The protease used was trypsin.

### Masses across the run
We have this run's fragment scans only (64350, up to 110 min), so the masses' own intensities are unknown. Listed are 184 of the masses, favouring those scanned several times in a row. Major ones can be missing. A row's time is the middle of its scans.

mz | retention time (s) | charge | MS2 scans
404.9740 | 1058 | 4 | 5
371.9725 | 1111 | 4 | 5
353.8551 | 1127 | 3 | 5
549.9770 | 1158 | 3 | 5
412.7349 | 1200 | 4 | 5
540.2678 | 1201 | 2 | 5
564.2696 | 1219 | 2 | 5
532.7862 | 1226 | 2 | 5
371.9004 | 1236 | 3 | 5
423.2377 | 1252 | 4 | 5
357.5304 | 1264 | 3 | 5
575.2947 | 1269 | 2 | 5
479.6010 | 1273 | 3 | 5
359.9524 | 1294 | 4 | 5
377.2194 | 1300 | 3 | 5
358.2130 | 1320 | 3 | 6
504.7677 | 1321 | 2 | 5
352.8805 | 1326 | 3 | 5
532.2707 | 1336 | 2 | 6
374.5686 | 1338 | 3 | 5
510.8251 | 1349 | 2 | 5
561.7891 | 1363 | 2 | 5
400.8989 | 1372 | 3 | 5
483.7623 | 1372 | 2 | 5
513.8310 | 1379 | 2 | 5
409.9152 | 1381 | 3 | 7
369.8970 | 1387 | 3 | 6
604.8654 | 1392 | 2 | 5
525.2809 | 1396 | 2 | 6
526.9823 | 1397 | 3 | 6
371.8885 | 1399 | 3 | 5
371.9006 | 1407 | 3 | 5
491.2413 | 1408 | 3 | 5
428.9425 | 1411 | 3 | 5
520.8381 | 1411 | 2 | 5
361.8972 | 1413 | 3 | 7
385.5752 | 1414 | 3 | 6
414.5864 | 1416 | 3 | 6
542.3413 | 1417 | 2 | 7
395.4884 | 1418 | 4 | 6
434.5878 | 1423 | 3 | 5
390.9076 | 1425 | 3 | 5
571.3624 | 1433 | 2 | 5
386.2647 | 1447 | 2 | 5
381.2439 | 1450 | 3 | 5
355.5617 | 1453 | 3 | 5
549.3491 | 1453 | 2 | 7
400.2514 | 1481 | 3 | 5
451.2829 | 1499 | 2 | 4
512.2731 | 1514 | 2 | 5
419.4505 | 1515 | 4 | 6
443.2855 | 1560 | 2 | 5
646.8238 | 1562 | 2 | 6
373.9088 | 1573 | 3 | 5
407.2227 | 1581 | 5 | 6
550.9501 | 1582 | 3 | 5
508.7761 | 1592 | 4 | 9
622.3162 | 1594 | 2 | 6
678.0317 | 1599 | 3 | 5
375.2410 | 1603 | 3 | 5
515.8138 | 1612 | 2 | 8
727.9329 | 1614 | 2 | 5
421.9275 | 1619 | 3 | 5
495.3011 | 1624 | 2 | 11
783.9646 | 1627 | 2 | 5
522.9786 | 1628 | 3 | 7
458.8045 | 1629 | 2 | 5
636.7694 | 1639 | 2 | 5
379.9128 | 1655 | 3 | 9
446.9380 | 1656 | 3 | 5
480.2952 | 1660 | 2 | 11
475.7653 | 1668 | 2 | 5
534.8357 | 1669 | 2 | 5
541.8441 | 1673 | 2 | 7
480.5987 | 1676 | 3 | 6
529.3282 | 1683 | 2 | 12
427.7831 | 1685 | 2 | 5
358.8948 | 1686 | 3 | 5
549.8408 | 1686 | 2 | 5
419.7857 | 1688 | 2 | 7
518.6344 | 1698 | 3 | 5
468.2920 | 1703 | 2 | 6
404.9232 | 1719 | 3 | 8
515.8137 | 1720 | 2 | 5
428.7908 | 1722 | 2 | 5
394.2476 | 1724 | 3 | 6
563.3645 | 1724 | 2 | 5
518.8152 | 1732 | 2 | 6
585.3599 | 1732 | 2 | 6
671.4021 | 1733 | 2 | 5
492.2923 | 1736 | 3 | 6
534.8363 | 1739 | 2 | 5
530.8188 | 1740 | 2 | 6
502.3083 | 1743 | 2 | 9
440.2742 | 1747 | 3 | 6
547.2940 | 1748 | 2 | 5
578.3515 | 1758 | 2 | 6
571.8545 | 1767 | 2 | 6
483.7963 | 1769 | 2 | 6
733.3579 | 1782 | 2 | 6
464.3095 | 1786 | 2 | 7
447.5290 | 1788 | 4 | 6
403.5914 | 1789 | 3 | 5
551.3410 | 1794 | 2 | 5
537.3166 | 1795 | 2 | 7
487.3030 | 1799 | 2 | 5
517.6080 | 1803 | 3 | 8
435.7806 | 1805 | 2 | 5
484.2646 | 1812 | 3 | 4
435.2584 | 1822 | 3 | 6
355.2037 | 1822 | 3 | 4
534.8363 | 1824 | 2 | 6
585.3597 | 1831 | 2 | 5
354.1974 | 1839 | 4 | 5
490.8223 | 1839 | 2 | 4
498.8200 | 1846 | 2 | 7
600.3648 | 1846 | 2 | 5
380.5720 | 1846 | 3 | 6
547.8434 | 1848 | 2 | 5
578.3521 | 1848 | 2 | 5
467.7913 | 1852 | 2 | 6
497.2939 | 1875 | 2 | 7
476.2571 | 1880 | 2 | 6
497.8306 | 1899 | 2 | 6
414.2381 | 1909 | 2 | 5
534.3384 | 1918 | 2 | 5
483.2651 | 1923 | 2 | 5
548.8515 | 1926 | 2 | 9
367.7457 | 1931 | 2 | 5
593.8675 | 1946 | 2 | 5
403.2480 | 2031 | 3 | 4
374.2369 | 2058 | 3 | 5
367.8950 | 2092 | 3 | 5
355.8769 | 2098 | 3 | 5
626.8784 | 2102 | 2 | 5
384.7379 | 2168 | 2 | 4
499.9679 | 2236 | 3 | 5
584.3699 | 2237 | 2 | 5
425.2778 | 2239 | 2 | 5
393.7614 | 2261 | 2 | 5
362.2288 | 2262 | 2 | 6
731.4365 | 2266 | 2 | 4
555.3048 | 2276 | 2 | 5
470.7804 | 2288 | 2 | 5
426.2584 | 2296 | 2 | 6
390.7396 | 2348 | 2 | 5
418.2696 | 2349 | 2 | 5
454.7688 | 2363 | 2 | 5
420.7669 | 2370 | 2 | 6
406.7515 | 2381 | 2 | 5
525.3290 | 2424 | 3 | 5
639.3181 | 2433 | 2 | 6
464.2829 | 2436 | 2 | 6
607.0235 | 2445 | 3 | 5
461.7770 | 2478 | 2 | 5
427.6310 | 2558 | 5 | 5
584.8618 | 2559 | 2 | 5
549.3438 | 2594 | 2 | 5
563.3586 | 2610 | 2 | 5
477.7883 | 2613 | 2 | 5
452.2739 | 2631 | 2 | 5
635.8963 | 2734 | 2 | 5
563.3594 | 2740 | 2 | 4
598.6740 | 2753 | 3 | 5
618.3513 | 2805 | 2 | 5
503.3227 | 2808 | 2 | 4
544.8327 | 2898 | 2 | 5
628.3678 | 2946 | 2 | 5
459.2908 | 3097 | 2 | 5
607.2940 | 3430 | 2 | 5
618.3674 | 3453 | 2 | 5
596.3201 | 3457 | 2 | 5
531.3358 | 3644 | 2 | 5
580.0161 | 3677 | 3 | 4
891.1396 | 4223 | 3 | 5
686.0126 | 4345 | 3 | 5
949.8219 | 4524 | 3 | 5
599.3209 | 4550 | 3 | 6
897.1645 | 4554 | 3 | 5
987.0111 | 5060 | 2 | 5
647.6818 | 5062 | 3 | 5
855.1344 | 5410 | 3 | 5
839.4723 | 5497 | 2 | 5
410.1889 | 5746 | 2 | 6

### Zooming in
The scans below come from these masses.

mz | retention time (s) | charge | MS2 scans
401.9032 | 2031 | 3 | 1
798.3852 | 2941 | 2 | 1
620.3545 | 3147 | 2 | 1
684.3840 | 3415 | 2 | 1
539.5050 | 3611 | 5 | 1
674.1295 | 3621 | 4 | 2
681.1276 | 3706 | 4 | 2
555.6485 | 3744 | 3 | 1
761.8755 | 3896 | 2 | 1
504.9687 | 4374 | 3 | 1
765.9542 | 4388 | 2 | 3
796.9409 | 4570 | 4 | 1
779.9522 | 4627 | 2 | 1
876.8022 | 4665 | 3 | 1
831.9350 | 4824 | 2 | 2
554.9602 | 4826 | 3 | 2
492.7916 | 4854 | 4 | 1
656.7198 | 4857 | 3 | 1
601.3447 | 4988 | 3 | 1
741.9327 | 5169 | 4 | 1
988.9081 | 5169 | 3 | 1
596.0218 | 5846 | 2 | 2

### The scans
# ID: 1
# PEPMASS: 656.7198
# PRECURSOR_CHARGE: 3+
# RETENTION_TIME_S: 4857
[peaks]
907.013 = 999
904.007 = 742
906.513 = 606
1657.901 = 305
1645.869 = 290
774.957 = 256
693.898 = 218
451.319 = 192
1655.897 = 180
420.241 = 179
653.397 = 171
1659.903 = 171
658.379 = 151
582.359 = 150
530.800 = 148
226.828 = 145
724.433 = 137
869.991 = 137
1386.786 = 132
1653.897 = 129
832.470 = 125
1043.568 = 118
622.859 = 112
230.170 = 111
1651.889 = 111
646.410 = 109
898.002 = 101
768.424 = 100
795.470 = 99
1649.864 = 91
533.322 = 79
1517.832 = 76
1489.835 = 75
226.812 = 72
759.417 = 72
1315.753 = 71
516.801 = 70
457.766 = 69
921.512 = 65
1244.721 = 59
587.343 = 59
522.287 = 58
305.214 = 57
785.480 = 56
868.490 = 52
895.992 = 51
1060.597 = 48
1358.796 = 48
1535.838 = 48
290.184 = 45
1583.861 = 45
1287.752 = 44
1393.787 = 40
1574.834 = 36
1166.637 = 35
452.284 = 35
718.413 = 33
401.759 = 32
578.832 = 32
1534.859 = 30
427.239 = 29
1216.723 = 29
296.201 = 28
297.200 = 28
Interpreted peaks:
m/z 451.319: y_1
m/z 582.359: y_2
m/z 653.397: y_3
m/z 724.433: y_4
m/z 795.470: y_5
m/z 1166.637: y_8
m/z 718.413: y_10++
m/z 774.957: y_11++
m/z 420.241: b_1
m/z 533.322: b_2
m/z 646.410: b_3
m/z 401.759: b_4++
m/z 1060.597: b_6
m/z 530.800: b_6++
m/z 587.343: b_7++
m/z 1244.721: b_8
m/z 622.859: b_8++
m/z 1315.753: b_9
m/z 658.379: b_9++
m/z 1386.786: b_10
m/z 693.898: b_10++
m/z 1517.832: b_11
m/z 759.417: b_11++
m/z 785.480: b_4-NH3
m/z 457.766: b_5-NH3++
m/z 1043.568: b_6-NH3
m/z 522.287: b_6-NH3++
m/z 578.832: b_7-NH3++
m/z 1216.723: a_8
m/z 1287.752: a_9
m/z 1358.796: a_10
m/z 1489.835: a_11
m/z 305.214: tag ion
Ranked matches:
* [TMTpro]-DIIREELAAAMK[TMTpro] (0.99)

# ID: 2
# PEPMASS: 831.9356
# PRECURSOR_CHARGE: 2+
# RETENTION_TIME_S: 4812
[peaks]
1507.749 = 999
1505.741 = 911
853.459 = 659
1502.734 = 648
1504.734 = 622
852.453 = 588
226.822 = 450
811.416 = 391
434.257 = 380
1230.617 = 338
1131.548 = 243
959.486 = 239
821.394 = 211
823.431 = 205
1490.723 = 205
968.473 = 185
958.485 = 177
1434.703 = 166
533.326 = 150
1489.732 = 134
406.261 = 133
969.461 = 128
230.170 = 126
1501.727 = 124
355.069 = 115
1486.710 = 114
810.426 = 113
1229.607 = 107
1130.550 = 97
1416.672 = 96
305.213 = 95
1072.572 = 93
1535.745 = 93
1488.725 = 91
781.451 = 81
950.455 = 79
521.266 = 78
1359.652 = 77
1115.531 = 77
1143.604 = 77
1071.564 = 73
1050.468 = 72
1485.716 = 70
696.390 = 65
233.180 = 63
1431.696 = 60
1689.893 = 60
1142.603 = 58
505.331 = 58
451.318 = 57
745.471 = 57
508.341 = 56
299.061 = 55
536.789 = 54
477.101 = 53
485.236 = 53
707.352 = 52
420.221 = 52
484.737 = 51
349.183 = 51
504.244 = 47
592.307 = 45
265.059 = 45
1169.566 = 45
Interpreted peaks:
m/z 349.183: y_3
m/z 420.221: y_4
m/z 521.266: y_5
m/z 592.307: y_6
m/z 852.453: y_8
m/z 1130.550: y_10
m/z 1229.607: y_11
m/z 434.257: b_1
m/z 533.326: b_2
m/z 696.390: b_3
m/z 811.416: b_4
m/z 958.485: b_5
m/z 1071.564: b_6
m/z 1142.603: b_7
m/z 504.244: y_5-NH3
m/z 950.455: y_9-NH3
m/z 406.261: a_1
m/z 505.331: a_2
m/z 823.431: p-NH3++
m/z 305.213: tag ion
m/z 1072.572: b_6 iso1
m/z 1143.604: b_7 iso1
Ranked matches:
* [TMTpro]-EVYDFLATASSR (0.99)

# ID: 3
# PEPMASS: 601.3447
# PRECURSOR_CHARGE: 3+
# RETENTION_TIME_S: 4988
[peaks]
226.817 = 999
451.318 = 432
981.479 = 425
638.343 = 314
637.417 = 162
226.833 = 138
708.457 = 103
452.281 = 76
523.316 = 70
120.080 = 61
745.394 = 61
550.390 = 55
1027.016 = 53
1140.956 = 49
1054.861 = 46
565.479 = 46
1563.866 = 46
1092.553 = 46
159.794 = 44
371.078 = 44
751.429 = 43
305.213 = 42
Interpreted peaks:
m/z 451.318: y_1
m/z 550.390: y_2
m/z 637.417: y_3
m/z 708.457: y_4
m/z 452.281: b_1
m/z 523.316: b_2
m/z 638.343: b_3
m/z 751.429: b_4
m/z 981.479: b_6
m/z 120.080: imm F
m/z 305.213: tag ion
Ranked matches:
* [TMTpro]-FAN[Deamidated]LDDLASVK[TMTpro] (0.99)

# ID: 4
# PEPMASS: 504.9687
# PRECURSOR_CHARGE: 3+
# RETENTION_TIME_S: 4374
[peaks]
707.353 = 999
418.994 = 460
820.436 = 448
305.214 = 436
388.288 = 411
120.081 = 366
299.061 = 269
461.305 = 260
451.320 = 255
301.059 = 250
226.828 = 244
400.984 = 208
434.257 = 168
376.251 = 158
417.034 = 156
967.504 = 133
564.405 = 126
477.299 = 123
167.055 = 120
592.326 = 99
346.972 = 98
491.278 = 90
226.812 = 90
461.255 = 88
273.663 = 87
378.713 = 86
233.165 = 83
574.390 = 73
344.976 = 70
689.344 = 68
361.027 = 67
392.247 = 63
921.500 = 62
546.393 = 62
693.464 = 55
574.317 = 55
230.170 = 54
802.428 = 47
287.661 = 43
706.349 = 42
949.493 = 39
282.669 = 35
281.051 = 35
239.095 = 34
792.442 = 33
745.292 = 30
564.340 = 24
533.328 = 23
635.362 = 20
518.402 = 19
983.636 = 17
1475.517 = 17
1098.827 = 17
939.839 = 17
Interpreted peaks: no assignments
Ranked matches: no reliable match

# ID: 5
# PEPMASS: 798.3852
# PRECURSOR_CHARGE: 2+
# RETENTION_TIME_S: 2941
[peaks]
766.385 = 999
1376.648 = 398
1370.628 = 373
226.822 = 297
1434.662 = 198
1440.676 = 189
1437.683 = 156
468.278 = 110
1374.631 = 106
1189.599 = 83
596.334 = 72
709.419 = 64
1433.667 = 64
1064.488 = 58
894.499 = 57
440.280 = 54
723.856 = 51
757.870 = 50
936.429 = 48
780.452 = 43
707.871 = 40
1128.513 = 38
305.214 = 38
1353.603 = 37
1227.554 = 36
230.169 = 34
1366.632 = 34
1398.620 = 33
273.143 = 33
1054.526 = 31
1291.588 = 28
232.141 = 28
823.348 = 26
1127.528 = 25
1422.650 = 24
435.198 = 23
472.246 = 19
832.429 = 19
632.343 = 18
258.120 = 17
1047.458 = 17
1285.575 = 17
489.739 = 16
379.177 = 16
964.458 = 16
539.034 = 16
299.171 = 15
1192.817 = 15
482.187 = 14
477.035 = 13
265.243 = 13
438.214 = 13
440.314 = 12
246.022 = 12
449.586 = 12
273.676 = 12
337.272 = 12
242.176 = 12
Interpreted peaks:
m/z 232.141: y_2
m/z 379.177: y_3
m/z 1128.513: y_9
m/z 468.278: b_1
m/z 596.334: b_2
m/z 709.419: b_3
m/z 780.452: b_4
m/z 894.499: b_5
m/z 1054.526: b_6
m/z 823.348: y_7-CH4SO
m/z 936.429: y_8-CH4SO
m/z 1064.488: y_9-CH4SO
m/z 440.280: a_1
m/z 766.385: p-CH4SO++
m/z 305.214: tag ion
Ranked matches:
* [TMTpro]-YQLANC[Carbamidomethyl]YM[Oxidation]GR (0.90)

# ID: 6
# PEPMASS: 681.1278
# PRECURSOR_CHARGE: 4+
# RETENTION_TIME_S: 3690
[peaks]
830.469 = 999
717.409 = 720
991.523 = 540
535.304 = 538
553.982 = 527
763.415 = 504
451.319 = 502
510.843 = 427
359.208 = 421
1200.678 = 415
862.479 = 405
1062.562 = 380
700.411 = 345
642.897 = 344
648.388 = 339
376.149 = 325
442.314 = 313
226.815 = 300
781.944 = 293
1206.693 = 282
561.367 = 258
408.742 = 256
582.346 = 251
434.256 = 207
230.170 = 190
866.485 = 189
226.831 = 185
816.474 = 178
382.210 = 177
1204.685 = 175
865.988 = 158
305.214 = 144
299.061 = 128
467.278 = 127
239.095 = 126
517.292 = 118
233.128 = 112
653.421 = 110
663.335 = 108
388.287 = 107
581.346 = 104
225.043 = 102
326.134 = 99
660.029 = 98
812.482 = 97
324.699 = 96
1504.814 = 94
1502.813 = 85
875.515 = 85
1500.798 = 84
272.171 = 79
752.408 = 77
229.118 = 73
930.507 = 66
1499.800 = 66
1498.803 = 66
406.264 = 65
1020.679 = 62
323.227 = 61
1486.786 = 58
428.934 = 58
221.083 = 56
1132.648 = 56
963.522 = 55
Interpreted peaks:
m/z 451.319: y_1
m/z 442.314: y_2++
m/z 1020.679: y_3
m/z 510.843: y_3++
m/z 561.367: y_4++
m/z 642.897: y_5++
m/z 428.934: y_5+++
m/z 700.411: y_6++
m/z 467.278: y_6+++
m/z 781.944: y_7++
m/z 830.469: y_8++
m/z 553.982: y_8+++
m/z 865.988: y_9++
m/z 930.507: y_10++
m/z 434.256: b_1
m/z 535.304: b_2
m/z 648.388: b_3
m/z 763.415: b_4
m/z 862.479: b_5
m/z 991.523: b_6
m/z 1062.562: b_7
m/z 517.292: b_2-H2O
m/z 406.264: a_1
m/z 229.118: int(IS[Formyl])
m/z 376.149: int(PYD)
m/z 305.214: tag ion
m/z 866.485: y_9++ iso1
Ranked matches:
* [TMTpro]-ETIS[Formyl]VEAPYDYTHK[TMTpro]K[TMTpro] (0.90)

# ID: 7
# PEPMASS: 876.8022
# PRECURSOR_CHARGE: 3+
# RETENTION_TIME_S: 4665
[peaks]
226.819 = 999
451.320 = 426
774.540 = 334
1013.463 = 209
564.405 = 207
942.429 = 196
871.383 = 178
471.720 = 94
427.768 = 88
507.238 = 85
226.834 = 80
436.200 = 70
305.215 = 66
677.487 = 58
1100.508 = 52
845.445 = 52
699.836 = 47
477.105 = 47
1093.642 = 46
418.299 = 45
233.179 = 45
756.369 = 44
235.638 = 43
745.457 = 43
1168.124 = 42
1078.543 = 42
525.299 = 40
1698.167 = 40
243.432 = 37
Interpreted peaks:
m/z 451.320: y_1
m/z 564.405: y_2
m/z 677.487: y_3
m/z 774.540: y_4
m/z 525.299: b_2
m/z 756.369: b_4
m/z 871.383: b_5
m/z 942.429: b_6
m/z 1013.463: b_7
m/z 1100.508: b_8
m/z 305.215: tag ion
Ranked matches:
* [TMTpro]-GYC[Carbamidomethyl]ADAASGQLDLNNPLIK[TMTpro] (0.99)

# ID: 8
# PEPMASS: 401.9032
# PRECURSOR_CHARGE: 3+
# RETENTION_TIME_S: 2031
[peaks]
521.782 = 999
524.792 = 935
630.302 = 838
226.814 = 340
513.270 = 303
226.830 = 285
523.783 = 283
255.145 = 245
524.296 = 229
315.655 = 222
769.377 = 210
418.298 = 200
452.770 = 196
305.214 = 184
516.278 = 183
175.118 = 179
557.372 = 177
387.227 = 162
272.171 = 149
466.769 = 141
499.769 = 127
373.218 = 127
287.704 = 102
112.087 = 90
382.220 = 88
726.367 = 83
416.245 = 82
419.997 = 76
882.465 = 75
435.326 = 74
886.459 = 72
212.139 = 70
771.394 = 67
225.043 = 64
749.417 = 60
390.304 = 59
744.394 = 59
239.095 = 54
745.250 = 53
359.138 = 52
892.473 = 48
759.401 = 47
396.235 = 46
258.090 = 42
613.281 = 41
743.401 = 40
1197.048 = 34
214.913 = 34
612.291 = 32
Interpreted peaks:
m/z 175.118: y_1
m/z 272.171: y_2
m/z 373.218: y_3
m/z 630.302: y_5
m/z 315.655: y_5++
m/z 418.298: b_1
m/z 287.704: b_2++
m/z 416.245: b_4++
m/z 466.769: b_5++
m/z 255.145: y_2-NH3
m/z 612.291: y_5-H2O
m/z 613.281: y_5-NH3
m/z 769.377: y_6-NH3
m/z 557.372: b_2-NH3
m/z 390.304: a_1
m/z 359.138: int(PC[Carbamidomethyl]T)
m/z 112.087: imm R-NH3
m/z 305.214: tag ion
Ranked matches:
* [TMTpro]-LRPC[Carbamidomethyl]TPR (0.99)

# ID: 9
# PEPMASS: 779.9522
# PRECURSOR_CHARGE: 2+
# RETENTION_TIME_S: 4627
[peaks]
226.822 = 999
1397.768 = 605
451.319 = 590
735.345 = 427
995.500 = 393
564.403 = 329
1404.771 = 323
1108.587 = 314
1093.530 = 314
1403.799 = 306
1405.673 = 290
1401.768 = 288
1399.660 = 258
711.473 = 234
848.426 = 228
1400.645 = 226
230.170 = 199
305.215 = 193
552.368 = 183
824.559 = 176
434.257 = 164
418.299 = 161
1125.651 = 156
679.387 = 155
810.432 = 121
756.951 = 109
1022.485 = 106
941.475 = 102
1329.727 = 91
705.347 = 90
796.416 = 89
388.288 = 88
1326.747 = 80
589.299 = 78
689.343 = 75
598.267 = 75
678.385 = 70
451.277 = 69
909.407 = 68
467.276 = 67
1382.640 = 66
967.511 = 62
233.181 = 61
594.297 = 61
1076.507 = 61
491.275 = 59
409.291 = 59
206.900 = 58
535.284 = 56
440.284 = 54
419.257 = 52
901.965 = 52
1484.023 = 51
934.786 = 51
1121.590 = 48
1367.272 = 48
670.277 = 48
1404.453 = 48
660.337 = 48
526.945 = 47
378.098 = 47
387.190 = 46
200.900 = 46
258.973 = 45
Interpreted peaks:
m/z 451.319: y_1
m/z 564.403: y_2
m/z 711.473: y_3
m/z 824.559: y_4
m/z 1125.651: y_7
m/z 434.257: b_1
m/z 491.275: b_2
m/z 735.345: b_4
m/z 848.426: b_5
m/z 995.500: b_6
m/z 1108.587: b_7
m/z 967.511: a_6
m/z 305.215: tag ion
Ranked matches:
* [TMTpro]-EGT[Formyl]DLFLK[TMTpro] (0.90)

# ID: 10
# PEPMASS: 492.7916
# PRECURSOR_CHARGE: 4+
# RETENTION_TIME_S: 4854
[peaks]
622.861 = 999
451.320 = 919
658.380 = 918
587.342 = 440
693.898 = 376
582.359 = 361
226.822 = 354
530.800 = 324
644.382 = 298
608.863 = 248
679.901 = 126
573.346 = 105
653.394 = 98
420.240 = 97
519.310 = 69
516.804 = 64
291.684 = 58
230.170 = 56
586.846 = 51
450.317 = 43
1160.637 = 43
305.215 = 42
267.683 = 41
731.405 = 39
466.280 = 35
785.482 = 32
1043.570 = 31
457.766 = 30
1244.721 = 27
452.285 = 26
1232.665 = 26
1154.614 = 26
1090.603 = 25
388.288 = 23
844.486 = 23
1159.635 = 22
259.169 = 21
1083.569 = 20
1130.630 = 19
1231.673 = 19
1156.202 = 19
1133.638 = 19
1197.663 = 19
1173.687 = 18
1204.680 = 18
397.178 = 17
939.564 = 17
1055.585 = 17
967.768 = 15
The same neutral mass as scan 1, at another charge and at about the same time. Shared peaks include that scan's b_7++, b_8, b_8++, b_9++, b_10++, y_1, y_2 and y_3.
Interpreted peaks:
m/z 451.320: y_1
m/z 582.359: y_2
m/z 291.684: y_2++
m/z 653.394: y_3
m/z 420.240: b_1
m/z 466.280: b_5++
m/z 530.800: b_6++
m/z 1173.687: b_7
m/z 587.342: b_7++
m/z 1244.721: b_8
m/z 622.861: b_8++
m/z 658.380: b_9++
m/z 693.898: b_10++
m/z 785.482: b_4-NH3
m/z 457.766: b_5-NH3++
m/z 1043.570: b_6-NH3
m/z 305.215: tag ion
Ranked matches:
* [TMTpro]-DIIREELAAAMK[TMTpro] (0.99)

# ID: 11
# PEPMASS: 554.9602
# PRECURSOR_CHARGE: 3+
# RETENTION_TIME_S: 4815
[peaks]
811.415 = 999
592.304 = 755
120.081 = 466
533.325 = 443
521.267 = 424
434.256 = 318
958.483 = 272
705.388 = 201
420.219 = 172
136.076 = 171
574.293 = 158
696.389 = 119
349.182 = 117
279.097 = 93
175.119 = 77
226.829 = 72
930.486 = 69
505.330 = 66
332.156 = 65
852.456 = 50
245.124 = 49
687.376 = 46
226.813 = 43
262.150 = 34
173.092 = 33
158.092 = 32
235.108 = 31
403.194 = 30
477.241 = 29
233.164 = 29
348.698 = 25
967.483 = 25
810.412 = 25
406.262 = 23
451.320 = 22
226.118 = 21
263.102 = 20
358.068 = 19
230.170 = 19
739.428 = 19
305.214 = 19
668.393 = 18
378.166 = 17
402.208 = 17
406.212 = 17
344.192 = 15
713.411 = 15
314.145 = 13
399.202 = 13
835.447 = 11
Same neutral mass as scan 2, at another charge and at about the same time. The peaks in common include that scan's b_3, b_4, b_5, y_3, y_4, y_5, y_6 and y_8.
Interpreted peaks:
m/z 175.119: y_1
m/z 262.150: y_2
m/z 349.182: y_3
m/z 420.219: y_4
m/z 521.267: y_5
m/z 592.304: y_6
m/z 705.388: y_7
m/z 852.456: y_8
m/z 967.483: y_9
m/z 434.256: b_1
m/z 533.325: b_2
m/z 696.389: b_3
m/z 811.415: b_4
m/z 958.483: b_5
m/z 158.092: y_1-NH3
m/z 245.124: y_2-NH3
m/z 332.156: y_3-NH3
m/z 402.208: y_4-H2O
m/z 403.194: y_4-NH3
m/z 574.293: y_6-H2O
m/z 687.376: y_7-H2O
m/z 344.192: y_7-H2O++
m/z 406.262: a_1
m/z 505.330: a_2
m/z 668.393: a_3
m/z 930.486: a_5
m/z 173.092: int(AT)
m/z 235.108: int(DF-CO)
m/z 263.102: int(DF)
m/z 279.097: int(YD)
m/z 378.166: int(VYD)
m/z 120.081: imm F
m/z 136.076: imm Y
m/z 305.214: tag ion
Ranked matches:
* [TMTpro]-EVYDFLATASSR (0.99)

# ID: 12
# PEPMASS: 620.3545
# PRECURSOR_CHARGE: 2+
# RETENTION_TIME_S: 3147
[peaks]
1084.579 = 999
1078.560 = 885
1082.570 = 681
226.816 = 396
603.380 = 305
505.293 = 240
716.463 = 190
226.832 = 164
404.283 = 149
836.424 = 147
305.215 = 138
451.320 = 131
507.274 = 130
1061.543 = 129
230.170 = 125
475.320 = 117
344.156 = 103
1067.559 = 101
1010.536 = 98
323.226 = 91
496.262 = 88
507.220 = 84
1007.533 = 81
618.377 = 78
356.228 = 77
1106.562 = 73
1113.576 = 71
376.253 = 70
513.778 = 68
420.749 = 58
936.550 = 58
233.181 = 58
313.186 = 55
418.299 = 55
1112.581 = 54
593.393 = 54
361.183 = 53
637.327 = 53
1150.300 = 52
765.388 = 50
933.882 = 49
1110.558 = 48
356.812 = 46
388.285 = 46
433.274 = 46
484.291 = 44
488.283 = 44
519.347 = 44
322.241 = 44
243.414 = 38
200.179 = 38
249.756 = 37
Interpreted peaks:
m/z 361.183: y_3
m/z 637.327: y_5
m/z 765.388: y_6
m/z 836.424: y_7
m/z 404.283: b_1
m/z 475.320: b_2
m/z 603.380: b_3
m/z 716.463: b_4
m/z 936.550: b_6
m/z 344.156: y_3-NH3
m/z 507.220: y_4-NH3
m/z 305.215: tag ion
Ranked matches:
* [TMTpro]-VAQLYGER (0.99)

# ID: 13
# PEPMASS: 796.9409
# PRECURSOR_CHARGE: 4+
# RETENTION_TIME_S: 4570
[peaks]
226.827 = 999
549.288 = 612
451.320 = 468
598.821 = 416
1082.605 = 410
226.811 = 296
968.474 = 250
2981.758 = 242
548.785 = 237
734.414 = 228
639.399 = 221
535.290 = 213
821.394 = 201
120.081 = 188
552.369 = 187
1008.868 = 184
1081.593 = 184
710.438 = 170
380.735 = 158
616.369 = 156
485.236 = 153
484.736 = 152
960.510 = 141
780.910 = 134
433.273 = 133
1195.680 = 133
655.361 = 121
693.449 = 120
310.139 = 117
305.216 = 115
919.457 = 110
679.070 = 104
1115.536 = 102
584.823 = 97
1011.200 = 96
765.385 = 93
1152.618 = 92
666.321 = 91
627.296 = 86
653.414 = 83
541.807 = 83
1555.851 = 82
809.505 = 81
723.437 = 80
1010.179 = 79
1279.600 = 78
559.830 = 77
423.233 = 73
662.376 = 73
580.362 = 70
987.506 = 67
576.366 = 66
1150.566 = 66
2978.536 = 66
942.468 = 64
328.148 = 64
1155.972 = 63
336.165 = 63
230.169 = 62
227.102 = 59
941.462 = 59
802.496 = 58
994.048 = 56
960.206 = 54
Interpreted peaks:
m/z 423.233: y_3
m/z 666.321: y_6
m/z 1150.566: y_10
m/z 1279.600: y_11
m/z 380.735: b_4++
m/z 559.830: b_8++
m/z 616.369: b_9++
m/z 679.070: b_13+++
m/z 1195.680: b_16++
m/z 120.081: imm F
m/z 305.216: tag ion
Ranked matches:
* [TMTpro]-RLADSTVALIK[TMTpro]EENLQEGADFTR (0.80)

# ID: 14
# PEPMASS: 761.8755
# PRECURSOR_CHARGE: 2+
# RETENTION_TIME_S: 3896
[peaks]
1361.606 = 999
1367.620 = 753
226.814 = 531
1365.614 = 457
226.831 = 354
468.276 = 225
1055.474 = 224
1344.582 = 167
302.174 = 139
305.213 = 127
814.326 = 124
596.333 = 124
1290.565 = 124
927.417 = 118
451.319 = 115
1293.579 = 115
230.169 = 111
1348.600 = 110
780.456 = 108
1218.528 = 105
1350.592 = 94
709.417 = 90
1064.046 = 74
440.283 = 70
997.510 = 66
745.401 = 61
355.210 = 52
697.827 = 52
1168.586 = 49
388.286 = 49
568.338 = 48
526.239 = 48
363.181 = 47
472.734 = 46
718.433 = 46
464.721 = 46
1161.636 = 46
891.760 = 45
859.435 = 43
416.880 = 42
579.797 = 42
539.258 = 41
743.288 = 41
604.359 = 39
Compared with scan 5, this peptide measures about 73.02 Da lighter. Shared peaks include scan 5's b_1, b_2, b_3 and b_4. Shifted by that mass: scan 5's y_9 to 1055.474.
Interpreted peaks:
m/z 363.181: y_3
m/z 526.239: y_4
m/z 743.288: y_6
m/z 814.326: y_7
m/z 927.417: y_8
m/z 1055.474: y_9
m/z 468.276: b_1
m/z 596.333: b_2
m/z 709.417: b_3
m/z 780.456: b_4
m/z 997.510: b_6
m/z 440.283: a_1
m/z 568.338: a_2
m/z 305.213: tag ion
Ranked matches:
* [TMTpro]-YQLANCYMGR (0.99)

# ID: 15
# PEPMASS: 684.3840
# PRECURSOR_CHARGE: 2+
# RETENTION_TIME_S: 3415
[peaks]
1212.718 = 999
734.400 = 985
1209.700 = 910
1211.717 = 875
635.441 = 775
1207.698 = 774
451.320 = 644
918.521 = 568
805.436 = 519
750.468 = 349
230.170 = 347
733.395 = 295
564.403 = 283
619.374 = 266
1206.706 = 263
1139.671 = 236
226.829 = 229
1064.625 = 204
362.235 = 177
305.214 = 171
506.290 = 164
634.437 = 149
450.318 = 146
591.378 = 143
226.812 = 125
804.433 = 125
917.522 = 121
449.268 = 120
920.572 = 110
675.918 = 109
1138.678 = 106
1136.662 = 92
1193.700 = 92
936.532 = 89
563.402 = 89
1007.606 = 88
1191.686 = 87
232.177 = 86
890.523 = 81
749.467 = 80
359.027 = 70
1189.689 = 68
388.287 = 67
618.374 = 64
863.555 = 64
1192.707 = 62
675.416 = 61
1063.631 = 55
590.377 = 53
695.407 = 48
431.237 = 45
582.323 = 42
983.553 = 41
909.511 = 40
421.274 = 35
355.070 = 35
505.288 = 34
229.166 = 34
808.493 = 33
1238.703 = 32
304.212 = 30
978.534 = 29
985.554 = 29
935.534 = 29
Interpreted peaks:
m/z 431.237: y_4
m/z 582.323: b_2
m/z 695.407: b_3
m/z 808.493: b_4
m/z 305.214: tag ion
Ranked matches:
* [TMTpro]-NYLIEAANR (0.35)

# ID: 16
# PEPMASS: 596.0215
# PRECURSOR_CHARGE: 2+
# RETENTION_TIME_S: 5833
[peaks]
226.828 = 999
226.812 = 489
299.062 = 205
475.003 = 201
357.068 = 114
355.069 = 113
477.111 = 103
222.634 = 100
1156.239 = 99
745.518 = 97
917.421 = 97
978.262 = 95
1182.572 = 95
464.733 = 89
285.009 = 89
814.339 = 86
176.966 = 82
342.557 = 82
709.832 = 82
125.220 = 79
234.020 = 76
Interpreted peaks: no assignments
Ranked matches: not identified

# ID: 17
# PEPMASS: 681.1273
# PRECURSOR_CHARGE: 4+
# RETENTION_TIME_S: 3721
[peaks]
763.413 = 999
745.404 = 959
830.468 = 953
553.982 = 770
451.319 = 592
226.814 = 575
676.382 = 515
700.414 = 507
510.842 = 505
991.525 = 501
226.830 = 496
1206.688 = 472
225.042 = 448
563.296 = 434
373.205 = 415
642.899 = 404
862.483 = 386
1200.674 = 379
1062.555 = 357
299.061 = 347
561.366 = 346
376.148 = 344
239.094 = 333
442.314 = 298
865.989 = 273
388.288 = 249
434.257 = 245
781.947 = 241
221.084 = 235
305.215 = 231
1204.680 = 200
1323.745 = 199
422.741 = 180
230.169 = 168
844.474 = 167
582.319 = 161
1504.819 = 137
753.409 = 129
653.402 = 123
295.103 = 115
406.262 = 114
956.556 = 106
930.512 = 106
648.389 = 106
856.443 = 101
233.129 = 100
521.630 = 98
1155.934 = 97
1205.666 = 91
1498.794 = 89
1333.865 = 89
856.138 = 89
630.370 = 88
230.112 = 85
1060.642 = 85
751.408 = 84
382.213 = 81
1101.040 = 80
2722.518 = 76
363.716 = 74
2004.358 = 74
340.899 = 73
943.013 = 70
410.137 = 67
Same precursor as scan 6. A modification may sit on another residue here, which would move the fragments between the two sites. The peaks in common include that scan's y_4++, y_5++, y_6++, y_7++, y_8++, y_8+++, y_9++ and y_10++.
Interpreted peaks:
m/z 451.319: y_1
m/z 442.314: y_2++
m/z 510.842: y_3++
m/z 340.899: y_3+++
m/z 561.366: y_4++
m/z 642.899: y_5++
m/z 700.414: y_6++
m/z 781.947: y_7++
m/z 521.630: y_7+++
m/z 830.468: y_8++
m/z 553.982: y_8+++
m/z 865.989: y_9++
m/z 930.512: y_10++
m/z 434.257: b_1
m/z 563.296: b_2
m/z 676.382: b_3
m/z 763.413: b_4
m/z 862.483: b_5
m/z 991.525: b_6
m/z 1062.555: b_7
m/z 745.404: b_4-H2O
m/z 844.474: b_5-H2O
m/z 406.262: a_1
m/z 648.389: a_3
m/z 376.148: int(PYD)
m/z 305.215: tag ion
Ranked matches:
* [TMTpro]-ET[Formyl]ISVEAPYDYTHK[TMTpro]K[TMTpro] (0.85)

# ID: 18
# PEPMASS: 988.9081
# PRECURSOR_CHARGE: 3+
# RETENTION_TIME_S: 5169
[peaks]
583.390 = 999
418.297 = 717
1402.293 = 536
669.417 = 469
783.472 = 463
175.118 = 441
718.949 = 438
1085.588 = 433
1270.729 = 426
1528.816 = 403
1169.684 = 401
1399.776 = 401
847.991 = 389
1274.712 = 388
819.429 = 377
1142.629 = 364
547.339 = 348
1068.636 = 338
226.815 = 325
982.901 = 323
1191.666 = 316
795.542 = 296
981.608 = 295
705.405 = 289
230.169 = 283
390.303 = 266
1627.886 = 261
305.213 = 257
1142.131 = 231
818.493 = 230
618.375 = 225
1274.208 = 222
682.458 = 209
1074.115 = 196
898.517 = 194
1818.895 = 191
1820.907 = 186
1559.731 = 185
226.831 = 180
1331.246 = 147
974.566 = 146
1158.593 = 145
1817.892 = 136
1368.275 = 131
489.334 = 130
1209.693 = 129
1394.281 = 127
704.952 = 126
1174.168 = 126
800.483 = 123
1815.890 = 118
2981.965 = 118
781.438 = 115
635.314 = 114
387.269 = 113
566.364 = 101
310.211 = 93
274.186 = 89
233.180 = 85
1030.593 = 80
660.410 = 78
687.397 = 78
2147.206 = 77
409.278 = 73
Interpreted peaks:
m/z 175.118: y_1
m/z 274.186: y_2
m/z 387.269: y_3
m/z 583.390: y_5
m/z 682.458: y_6
m/z 795.542: y_7
m/z 981.608: y_9
m/z 1068.636: y_10
m/z 1169.684: y_11
m/z 1270.729: y_12
m/z 1399.776: y_13
m/z 1528.816: y_14
m/z 1627.886: y_15
m/z 1030.593: y_16++
m/z 2147.206: y_17
m/z 1074.115: y_17++
m/z 1174.168: y_19++
m/z 1209.693: y_20++
m/z 1274.208: y_21++
m/z 418.297: b_1
m/z 547.339: b_2
m/z 618.375: b_3
m/z 705.405: b_4
m/z 818.493: b_5
m/z 669.417: b_7++
m/z 718.949: b_8++
m/z 783.472: b_9++
m/z 847.991: b_10++
m/z 898.517: b_11++
m/z 1085.588: b_15++
m/z 1142.131: b_16++
m/z 1191.666: b_17++
m/z 566.364: y_5-NH3
m/z 687.397: b_4-H2O
m/z 800.483: b_5-H2O
m/z 660.410: b_7-H2O++
m/z 390.303: a_1
m/z 982.901: p-H2O+++
m/z 310.211: int(IVP)
m/z 409.278: int(IVPV)
m/z 305.213: tag ion
m/z 1142.629: b_16++ iso1
m/z 1274.712: y_21++ iso1
Ranked matches:
* [TMTpro]-IEASISK[TMTpro]VEETTSGEIVPVIVR (0.99)
Apparently also in the isolation window: [TMTpro]-LAYEYVDLAPFTDR/2 at m/z 989.02, with b_2 489.334, y_5 635.314, b_4 781.438, y_7 819.429, b_7 1158.593, y_13 1559.731

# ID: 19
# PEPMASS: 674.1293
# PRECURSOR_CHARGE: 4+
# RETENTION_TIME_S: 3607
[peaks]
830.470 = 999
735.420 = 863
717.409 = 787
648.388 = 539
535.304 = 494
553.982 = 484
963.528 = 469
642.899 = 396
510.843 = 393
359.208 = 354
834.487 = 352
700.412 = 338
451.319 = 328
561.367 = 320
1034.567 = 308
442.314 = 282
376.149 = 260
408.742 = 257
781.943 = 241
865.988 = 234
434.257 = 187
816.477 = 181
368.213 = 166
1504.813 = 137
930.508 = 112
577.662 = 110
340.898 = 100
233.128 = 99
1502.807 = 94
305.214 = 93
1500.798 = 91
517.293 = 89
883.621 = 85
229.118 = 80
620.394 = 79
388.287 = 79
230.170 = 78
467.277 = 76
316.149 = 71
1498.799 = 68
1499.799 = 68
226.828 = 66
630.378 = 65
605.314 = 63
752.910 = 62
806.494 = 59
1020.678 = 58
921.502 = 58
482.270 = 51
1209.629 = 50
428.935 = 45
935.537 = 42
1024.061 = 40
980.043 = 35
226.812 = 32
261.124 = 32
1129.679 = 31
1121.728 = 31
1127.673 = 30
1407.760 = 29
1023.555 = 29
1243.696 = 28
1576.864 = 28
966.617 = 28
Relative to scan 17, the neutral mass is about 27.99 Da lighter. The peaks in common include scan 17's y_4++, y_5++, y_6++, y_7++, y_8++, y_8+++, y_9++ and y_10++. Moved by the same mass: that scan's b_2 to 535.304, b_3 to 648.388, b_4 to 735.420, b_5 to 834.487, b_6 to 963.528.
Interpreted peaks:
m/z 451.319: y_1
m/z 883.621: y_2
m/z 442.314: y_2++
m/z 1020.678: y_3
m/z 510.843: y_3++
m/z 340.898: y_3+++
m/z 1121.728: y_4
m/z 561.367: y_4++
m/z 642.899: y_5++
m/z 428.935: y_5+++
m/z 700.412: y_6++
m/z 467.277: y_6+++
m/z 781.943: y_7++
m/z 830.470: y_8++
m/z 553.982: y_8+++
m/z 865.988: y_9++
m/z 577.662: y_9+++
m/z 930.508: y_10++
m/z 980.043: y_11++
m/z 1023.555: y_12++
m/z 434.257: b_1
m/z 535.304: b_2
m/z 648.388: b_3
m/z 735.420: b_4
m/z 834.487: b_5
m/z 963.528: b_6
m/z 1034.567: b_7
m/z 921.502: y_10-H2O++
m/z 517.293: b_2-H2O
m/z 630.378: b_3-H2O
m/z 717.409: b_4-H2O
m/z 816.477: b_5-H2O
m/z 620.394: a_3
m/z 806.494: a_5
m/z 935.537: a_6
m/z 229.118: int(VE)
m/z 233.128: int(PY-CO)
m/z 261.124: int(PY)
m/z 316.149: int(SVE)
m/z 376.149: int(PYD)
m/z 305.214: tag ion
m/z 1024.061: y_12++ iso1
Ranked matches:
* [TMTpro]-ETISVEAPYDYTHK[TMTpro]K[TMTpro] (0.99)

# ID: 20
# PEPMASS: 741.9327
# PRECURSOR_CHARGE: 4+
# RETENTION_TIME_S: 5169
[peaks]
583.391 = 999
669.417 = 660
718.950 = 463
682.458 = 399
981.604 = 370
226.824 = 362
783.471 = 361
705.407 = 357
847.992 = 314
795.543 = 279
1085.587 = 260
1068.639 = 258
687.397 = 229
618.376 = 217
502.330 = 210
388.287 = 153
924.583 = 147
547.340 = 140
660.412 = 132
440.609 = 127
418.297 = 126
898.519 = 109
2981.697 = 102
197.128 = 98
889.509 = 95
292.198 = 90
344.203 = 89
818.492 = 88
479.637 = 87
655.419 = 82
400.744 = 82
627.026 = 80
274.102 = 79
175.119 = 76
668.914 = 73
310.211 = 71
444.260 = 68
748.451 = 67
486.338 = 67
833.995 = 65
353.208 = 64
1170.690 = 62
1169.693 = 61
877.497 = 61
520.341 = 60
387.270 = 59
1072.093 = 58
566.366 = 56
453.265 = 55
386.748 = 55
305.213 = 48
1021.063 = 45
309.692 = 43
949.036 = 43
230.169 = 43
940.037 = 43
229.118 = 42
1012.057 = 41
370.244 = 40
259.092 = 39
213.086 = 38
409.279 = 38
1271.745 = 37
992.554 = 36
The same neutral mass as scan 18, in a different charge state and at about the same time. The peaks in common include scan 18's y_1, y_3, y_5, y_6, y_7, y_9, y_10 and y_11.
Interpreted peaks:
m/z 175.119: y_1
m/z 387.270: y_3
m/z 486.338: y_4
m/z 583.391: y_5
m/z 292.198: y_5++
m/z 682.458: y_6
m/z 795.543: y_7
m/z 924.583: y_8
m/z 981.604: y_9
m/z 1068.639: y_10
m/z 1169.693: y_11
m/z 687.397: y_16+++
m/z 418.297: b_1
m/z 547.340: b_2
m/z 618.376: b_3
m/z 705.407: b_4
m/z 818.492: b_5
m/z 669.417: b_7++
m/z 718.950: b_8++
m/z 783.471: b_9++
m/z 847.992: b_10++
m/z 898.519: b_11++
m/z 949.036: b_12++
m/z 992.554: b_13++
m/z 1021.063: b_14++
m/z 1085.587: b_15++
m/z 370.244: y_3-NH3
m/z 566.366: y_5-NH3
m/z 660.412: b_7-H2O++
m/z 889.509: b_11-H2O++
m/z 940.037: b_12-H2O++
m/z 1012.057: b_14-H2O++
m/z 197.128: int(VP)
m/z 229.118: int(VE)
m/z 259.092: int(EE)
m/z 274.102: int(SGE)
m/z 310.211: int(IVP)
m/z 409.279: int(IVPV)
m/z 502.330: int(SK[TMTpro]-H2O)
m/z 520.341: int(SK[TMTpro])
m/z 748.451: int(SK[TMTpro]VE)
m/z 305.213: tag ion
m/z 1170.690: y_11 iso1
Ranked matches:
* [TMTpro]-IEASISK[TMTpro]VEETTSGEIVPVIVR (0.99)

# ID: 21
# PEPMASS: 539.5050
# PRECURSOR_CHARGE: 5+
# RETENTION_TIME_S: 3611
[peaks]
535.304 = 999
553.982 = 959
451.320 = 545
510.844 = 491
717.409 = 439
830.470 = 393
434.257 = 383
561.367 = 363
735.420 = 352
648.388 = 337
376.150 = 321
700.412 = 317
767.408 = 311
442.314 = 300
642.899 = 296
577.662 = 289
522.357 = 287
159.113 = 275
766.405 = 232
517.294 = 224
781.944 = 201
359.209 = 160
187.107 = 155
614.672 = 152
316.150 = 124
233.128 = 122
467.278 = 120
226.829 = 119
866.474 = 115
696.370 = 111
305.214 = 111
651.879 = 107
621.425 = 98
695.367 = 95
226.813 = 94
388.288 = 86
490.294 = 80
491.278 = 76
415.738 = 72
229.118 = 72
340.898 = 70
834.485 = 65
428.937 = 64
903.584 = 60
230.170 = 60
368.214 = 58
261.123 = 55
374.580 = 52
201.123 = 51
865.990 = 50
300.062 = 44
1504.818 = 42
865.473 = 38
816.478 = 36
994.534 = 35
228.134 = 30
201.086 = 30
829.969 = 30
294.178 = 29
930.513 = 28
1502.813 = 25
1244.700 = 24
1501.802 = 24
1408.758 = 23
Same neutral mass as scan 19, in a different charge state and at about the same time. Recurring here: that scan's y_6++, y_6+++, y_7++, y_8++, y_8+++, y_9++, y_9+++ and y_10++.
Interpreted peaks:
m/z 451.320: y_1
m/z 442.314: y_2++
m/z 510.844: y_3++
m/z 340.898: y_3+++
m/z 561.367: y_4++
m/z 374.580: y_4+++
m/z 642.899: y_5++
m/z 428.937: y_5+++
m/z 700.412: y_6++
m/z 467.278: y_6+++
m/z 781.944: y_7++
m/z 830.470: y_8++
m/z 553.982: y_8+++
m/z 865.990: y_9++
m/z 577.662: y_9+++
m/z 930.513: y_10++
m/z 434.257: b_1
m/z 535.304: b_2
m/z 648.388: b_3
m/z 735.420: b_4
m/z 834.485: b_5
m/z 517.294: b_2-H2O
m/z 717.409: b_4-H2O
m/z 816.478: b_5-H2O
m/z 159.113: int(SV-CO)
m/z 187.107: int(SV)
m/z 201.086: int(EA)
m/z 201.123: int(IS)
m/z 229.118: int(VE)
m/z 233.128: int(PY-CO)
m/z 261.123: int(PY)
m/z 316.150: int(SVE)
m/z 376.150: int(PYD)
m/z 305.214: tag ion
Ranked matches:
* [TMTpro]-ETISVEAPYDYTHK[TMTpro]K[TMTpro] (0.99)

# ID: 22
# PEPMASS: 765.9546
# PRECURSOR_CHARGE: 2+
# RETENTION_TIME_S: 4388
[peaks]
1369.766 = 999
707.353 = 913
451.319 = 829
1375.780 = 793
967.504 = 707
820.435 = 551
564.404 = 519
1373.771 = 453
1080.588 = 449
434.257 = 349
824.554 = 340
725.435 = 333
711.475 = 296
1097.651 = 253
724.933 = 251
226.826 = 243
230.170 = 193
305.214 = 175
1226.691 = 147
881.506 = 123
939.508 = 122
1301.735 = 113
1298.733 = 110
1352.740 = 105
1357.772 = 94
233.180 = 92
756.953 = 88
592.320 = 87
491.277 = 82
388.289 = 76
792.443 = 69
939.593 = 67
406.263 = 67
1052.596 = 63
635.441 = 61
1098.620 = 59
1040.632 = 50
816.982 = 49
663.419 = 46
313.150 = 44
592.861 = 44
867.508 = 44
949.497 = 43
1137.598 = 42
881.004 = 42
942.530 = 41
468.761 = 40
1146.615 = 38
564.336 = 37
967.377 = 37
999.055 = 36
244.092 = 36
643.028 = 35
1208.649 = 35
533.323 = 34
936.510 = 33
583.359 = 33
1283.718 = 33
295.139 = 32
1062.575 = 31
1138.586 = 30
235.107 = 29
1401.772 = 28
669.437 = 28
Against scan 9, this peptide measures about 28.00 Da lighter. Recurring here: that scan's b_1, b_2, y_1, y_2, y_3 and y_4. Shifted by that mass: that scan's b_4 to 707.353, b_5 to 820.435, b_6 to 967.504, b_7 to 1080.588, y_7 to 1097.651.
Interpreted peaks:
m/z 451.319: y_1
m/z 564.404: y_2
m/z 711.475: y_3
m/z 824.554: y_4
m/z 1040.632: y_6
m/z 1097.651: y_7
m/z 434.257: b_1
m/z 491.277: b_2
m/z 592.320: b_3
m/z 707.353: b_4
m/z 820.435: b_5
m/z 967.504: b_6
m/z 1080.588: b_7
m/z 949.497: b_6-H2O
m/z 1062.575: b_7-H2O
m/z 406.263: a_1
m/z 564.336: a_3
m/z 792.443: a_5
m/z 939.508: a_6
m/z 1052.596: a_7
m/z 756.953: p-H2O++
m/z 305.214: tag ion
Ranked matches:
* [TMTpro]-EGTDLFLK[TMTpro] (0.99)

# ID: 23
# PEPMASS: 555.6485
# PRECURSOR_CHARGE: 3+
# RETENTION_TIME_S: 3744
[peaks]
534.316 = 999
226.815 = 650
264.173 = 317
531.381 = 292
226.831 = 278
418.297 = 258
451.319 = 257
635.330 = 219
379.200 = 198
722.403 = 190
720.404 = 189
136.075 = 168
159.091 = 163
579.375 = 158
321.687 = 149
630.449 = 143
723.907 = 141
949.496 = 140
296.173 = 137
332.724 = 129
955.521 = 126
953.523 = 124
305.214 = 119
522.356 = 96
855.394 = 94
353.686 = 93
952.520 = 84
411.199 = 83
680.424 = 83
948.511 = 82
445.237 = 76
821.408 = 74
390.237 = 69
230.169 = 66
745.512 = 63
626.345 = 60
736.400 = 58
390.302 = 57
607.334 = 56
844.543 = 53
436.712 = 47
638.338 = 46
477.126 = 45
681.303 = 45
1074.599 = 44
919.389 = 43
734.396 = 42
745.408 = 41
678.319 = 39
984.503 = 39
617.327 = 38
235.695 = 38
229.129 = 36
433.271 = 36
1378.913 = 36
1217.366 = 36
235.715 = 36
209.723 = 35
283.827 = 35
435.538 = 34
Interpreted peaks:
m/z 296.173: y_4++
m/z 353.686: y_5++
m/z 411.199: y_6++
m/z 418.297: b_1
m/z 531.381: b_2
m/z 630.449: b_3
m/z 844.543: b_5
m/z 1074.599: b_7
m/z 264.173: y_4-CH4SO++
m/z 321.687: y_5-CH4SO++
m/z 379.200: y_6-CH4SO++
m/z 919.389: y_7-NH3
m/z 390.302: a_1
m/z 534.316: p-CH4SO+++
m/z 305.214: tag ion
Ranked matches:
* [TMTpro]-ILVVDDDM[Oxidation]RLR (0.99)

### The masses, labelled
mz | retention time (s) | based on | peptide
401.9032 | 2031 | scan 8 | [TMTpro]-LRPC[Carbamidomethyl]TPR
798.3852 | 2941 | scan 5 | [TMTpro]-YQLANC[Carbamidomethyl]YM[Oxidation]GR
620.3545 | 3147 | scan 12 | [TMTpro]-VAQLYGER
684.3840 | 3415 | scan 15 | [TMTpro]-NYLIEAANR (only a guess)
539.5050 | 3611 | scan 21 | [TMTpro]-ETISVEAPYDYTHK[TMTpro]K[TMTpro]
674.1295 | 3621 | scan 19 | [TMTpro]-ETISVEAPYDYTHK[TMTpro]K[TMTpro]
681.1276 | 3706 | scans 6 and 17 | [TMTpro]-ETIS[Formyl]VEAPYDYTHK[TMTpro]K[TMTpro]
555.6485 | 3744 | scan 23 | [TMTpro]-ILVVDDDM[Oxidation]RLR
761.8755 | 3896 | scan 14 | [TMTpro]-YQLANCYMGR
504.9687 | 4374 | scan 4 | unassigned
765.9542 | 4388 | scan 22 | [TMTpro]-EGTDLFLK[TMTpro]
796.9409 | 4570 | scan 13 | [TMTpro]-RLADSTVALIK[TMTpro]EENLQEGADFTR (uncertain)
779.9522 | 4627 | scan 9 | [TMTpro]-EGT[Formyl]DLFLK[TMTpro]
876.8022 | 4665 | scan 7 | [TMTpro]-GYC[Carbamidomethyl]ADAASGQLDLNNPLIK[TMTpro]
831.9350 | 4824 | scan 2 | [TMTpro]-EVYDFLATASSR
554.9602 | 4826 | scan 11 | [TMTpro]-EVYDFLATASSR
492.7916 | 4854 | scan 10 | [TMTpro]-DIIREELAAAMK[TMTpro]
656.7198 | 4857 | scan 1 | [TMTpro]-DIIREELAAAMK[TMTpro]
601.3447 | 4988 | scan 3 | [TMTpro]-FAN[Deamidated]LDDLASVK[TMTpro]
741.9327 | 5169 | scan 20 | [TMTpro]-IEASISK[TMTpro]VEETTSGEIVPVIVR
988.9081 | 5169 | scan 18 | [TMTpro]-IEASISK[TMTpro]VEETTSGEIVPVIVR
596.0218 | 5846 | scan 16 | unassigned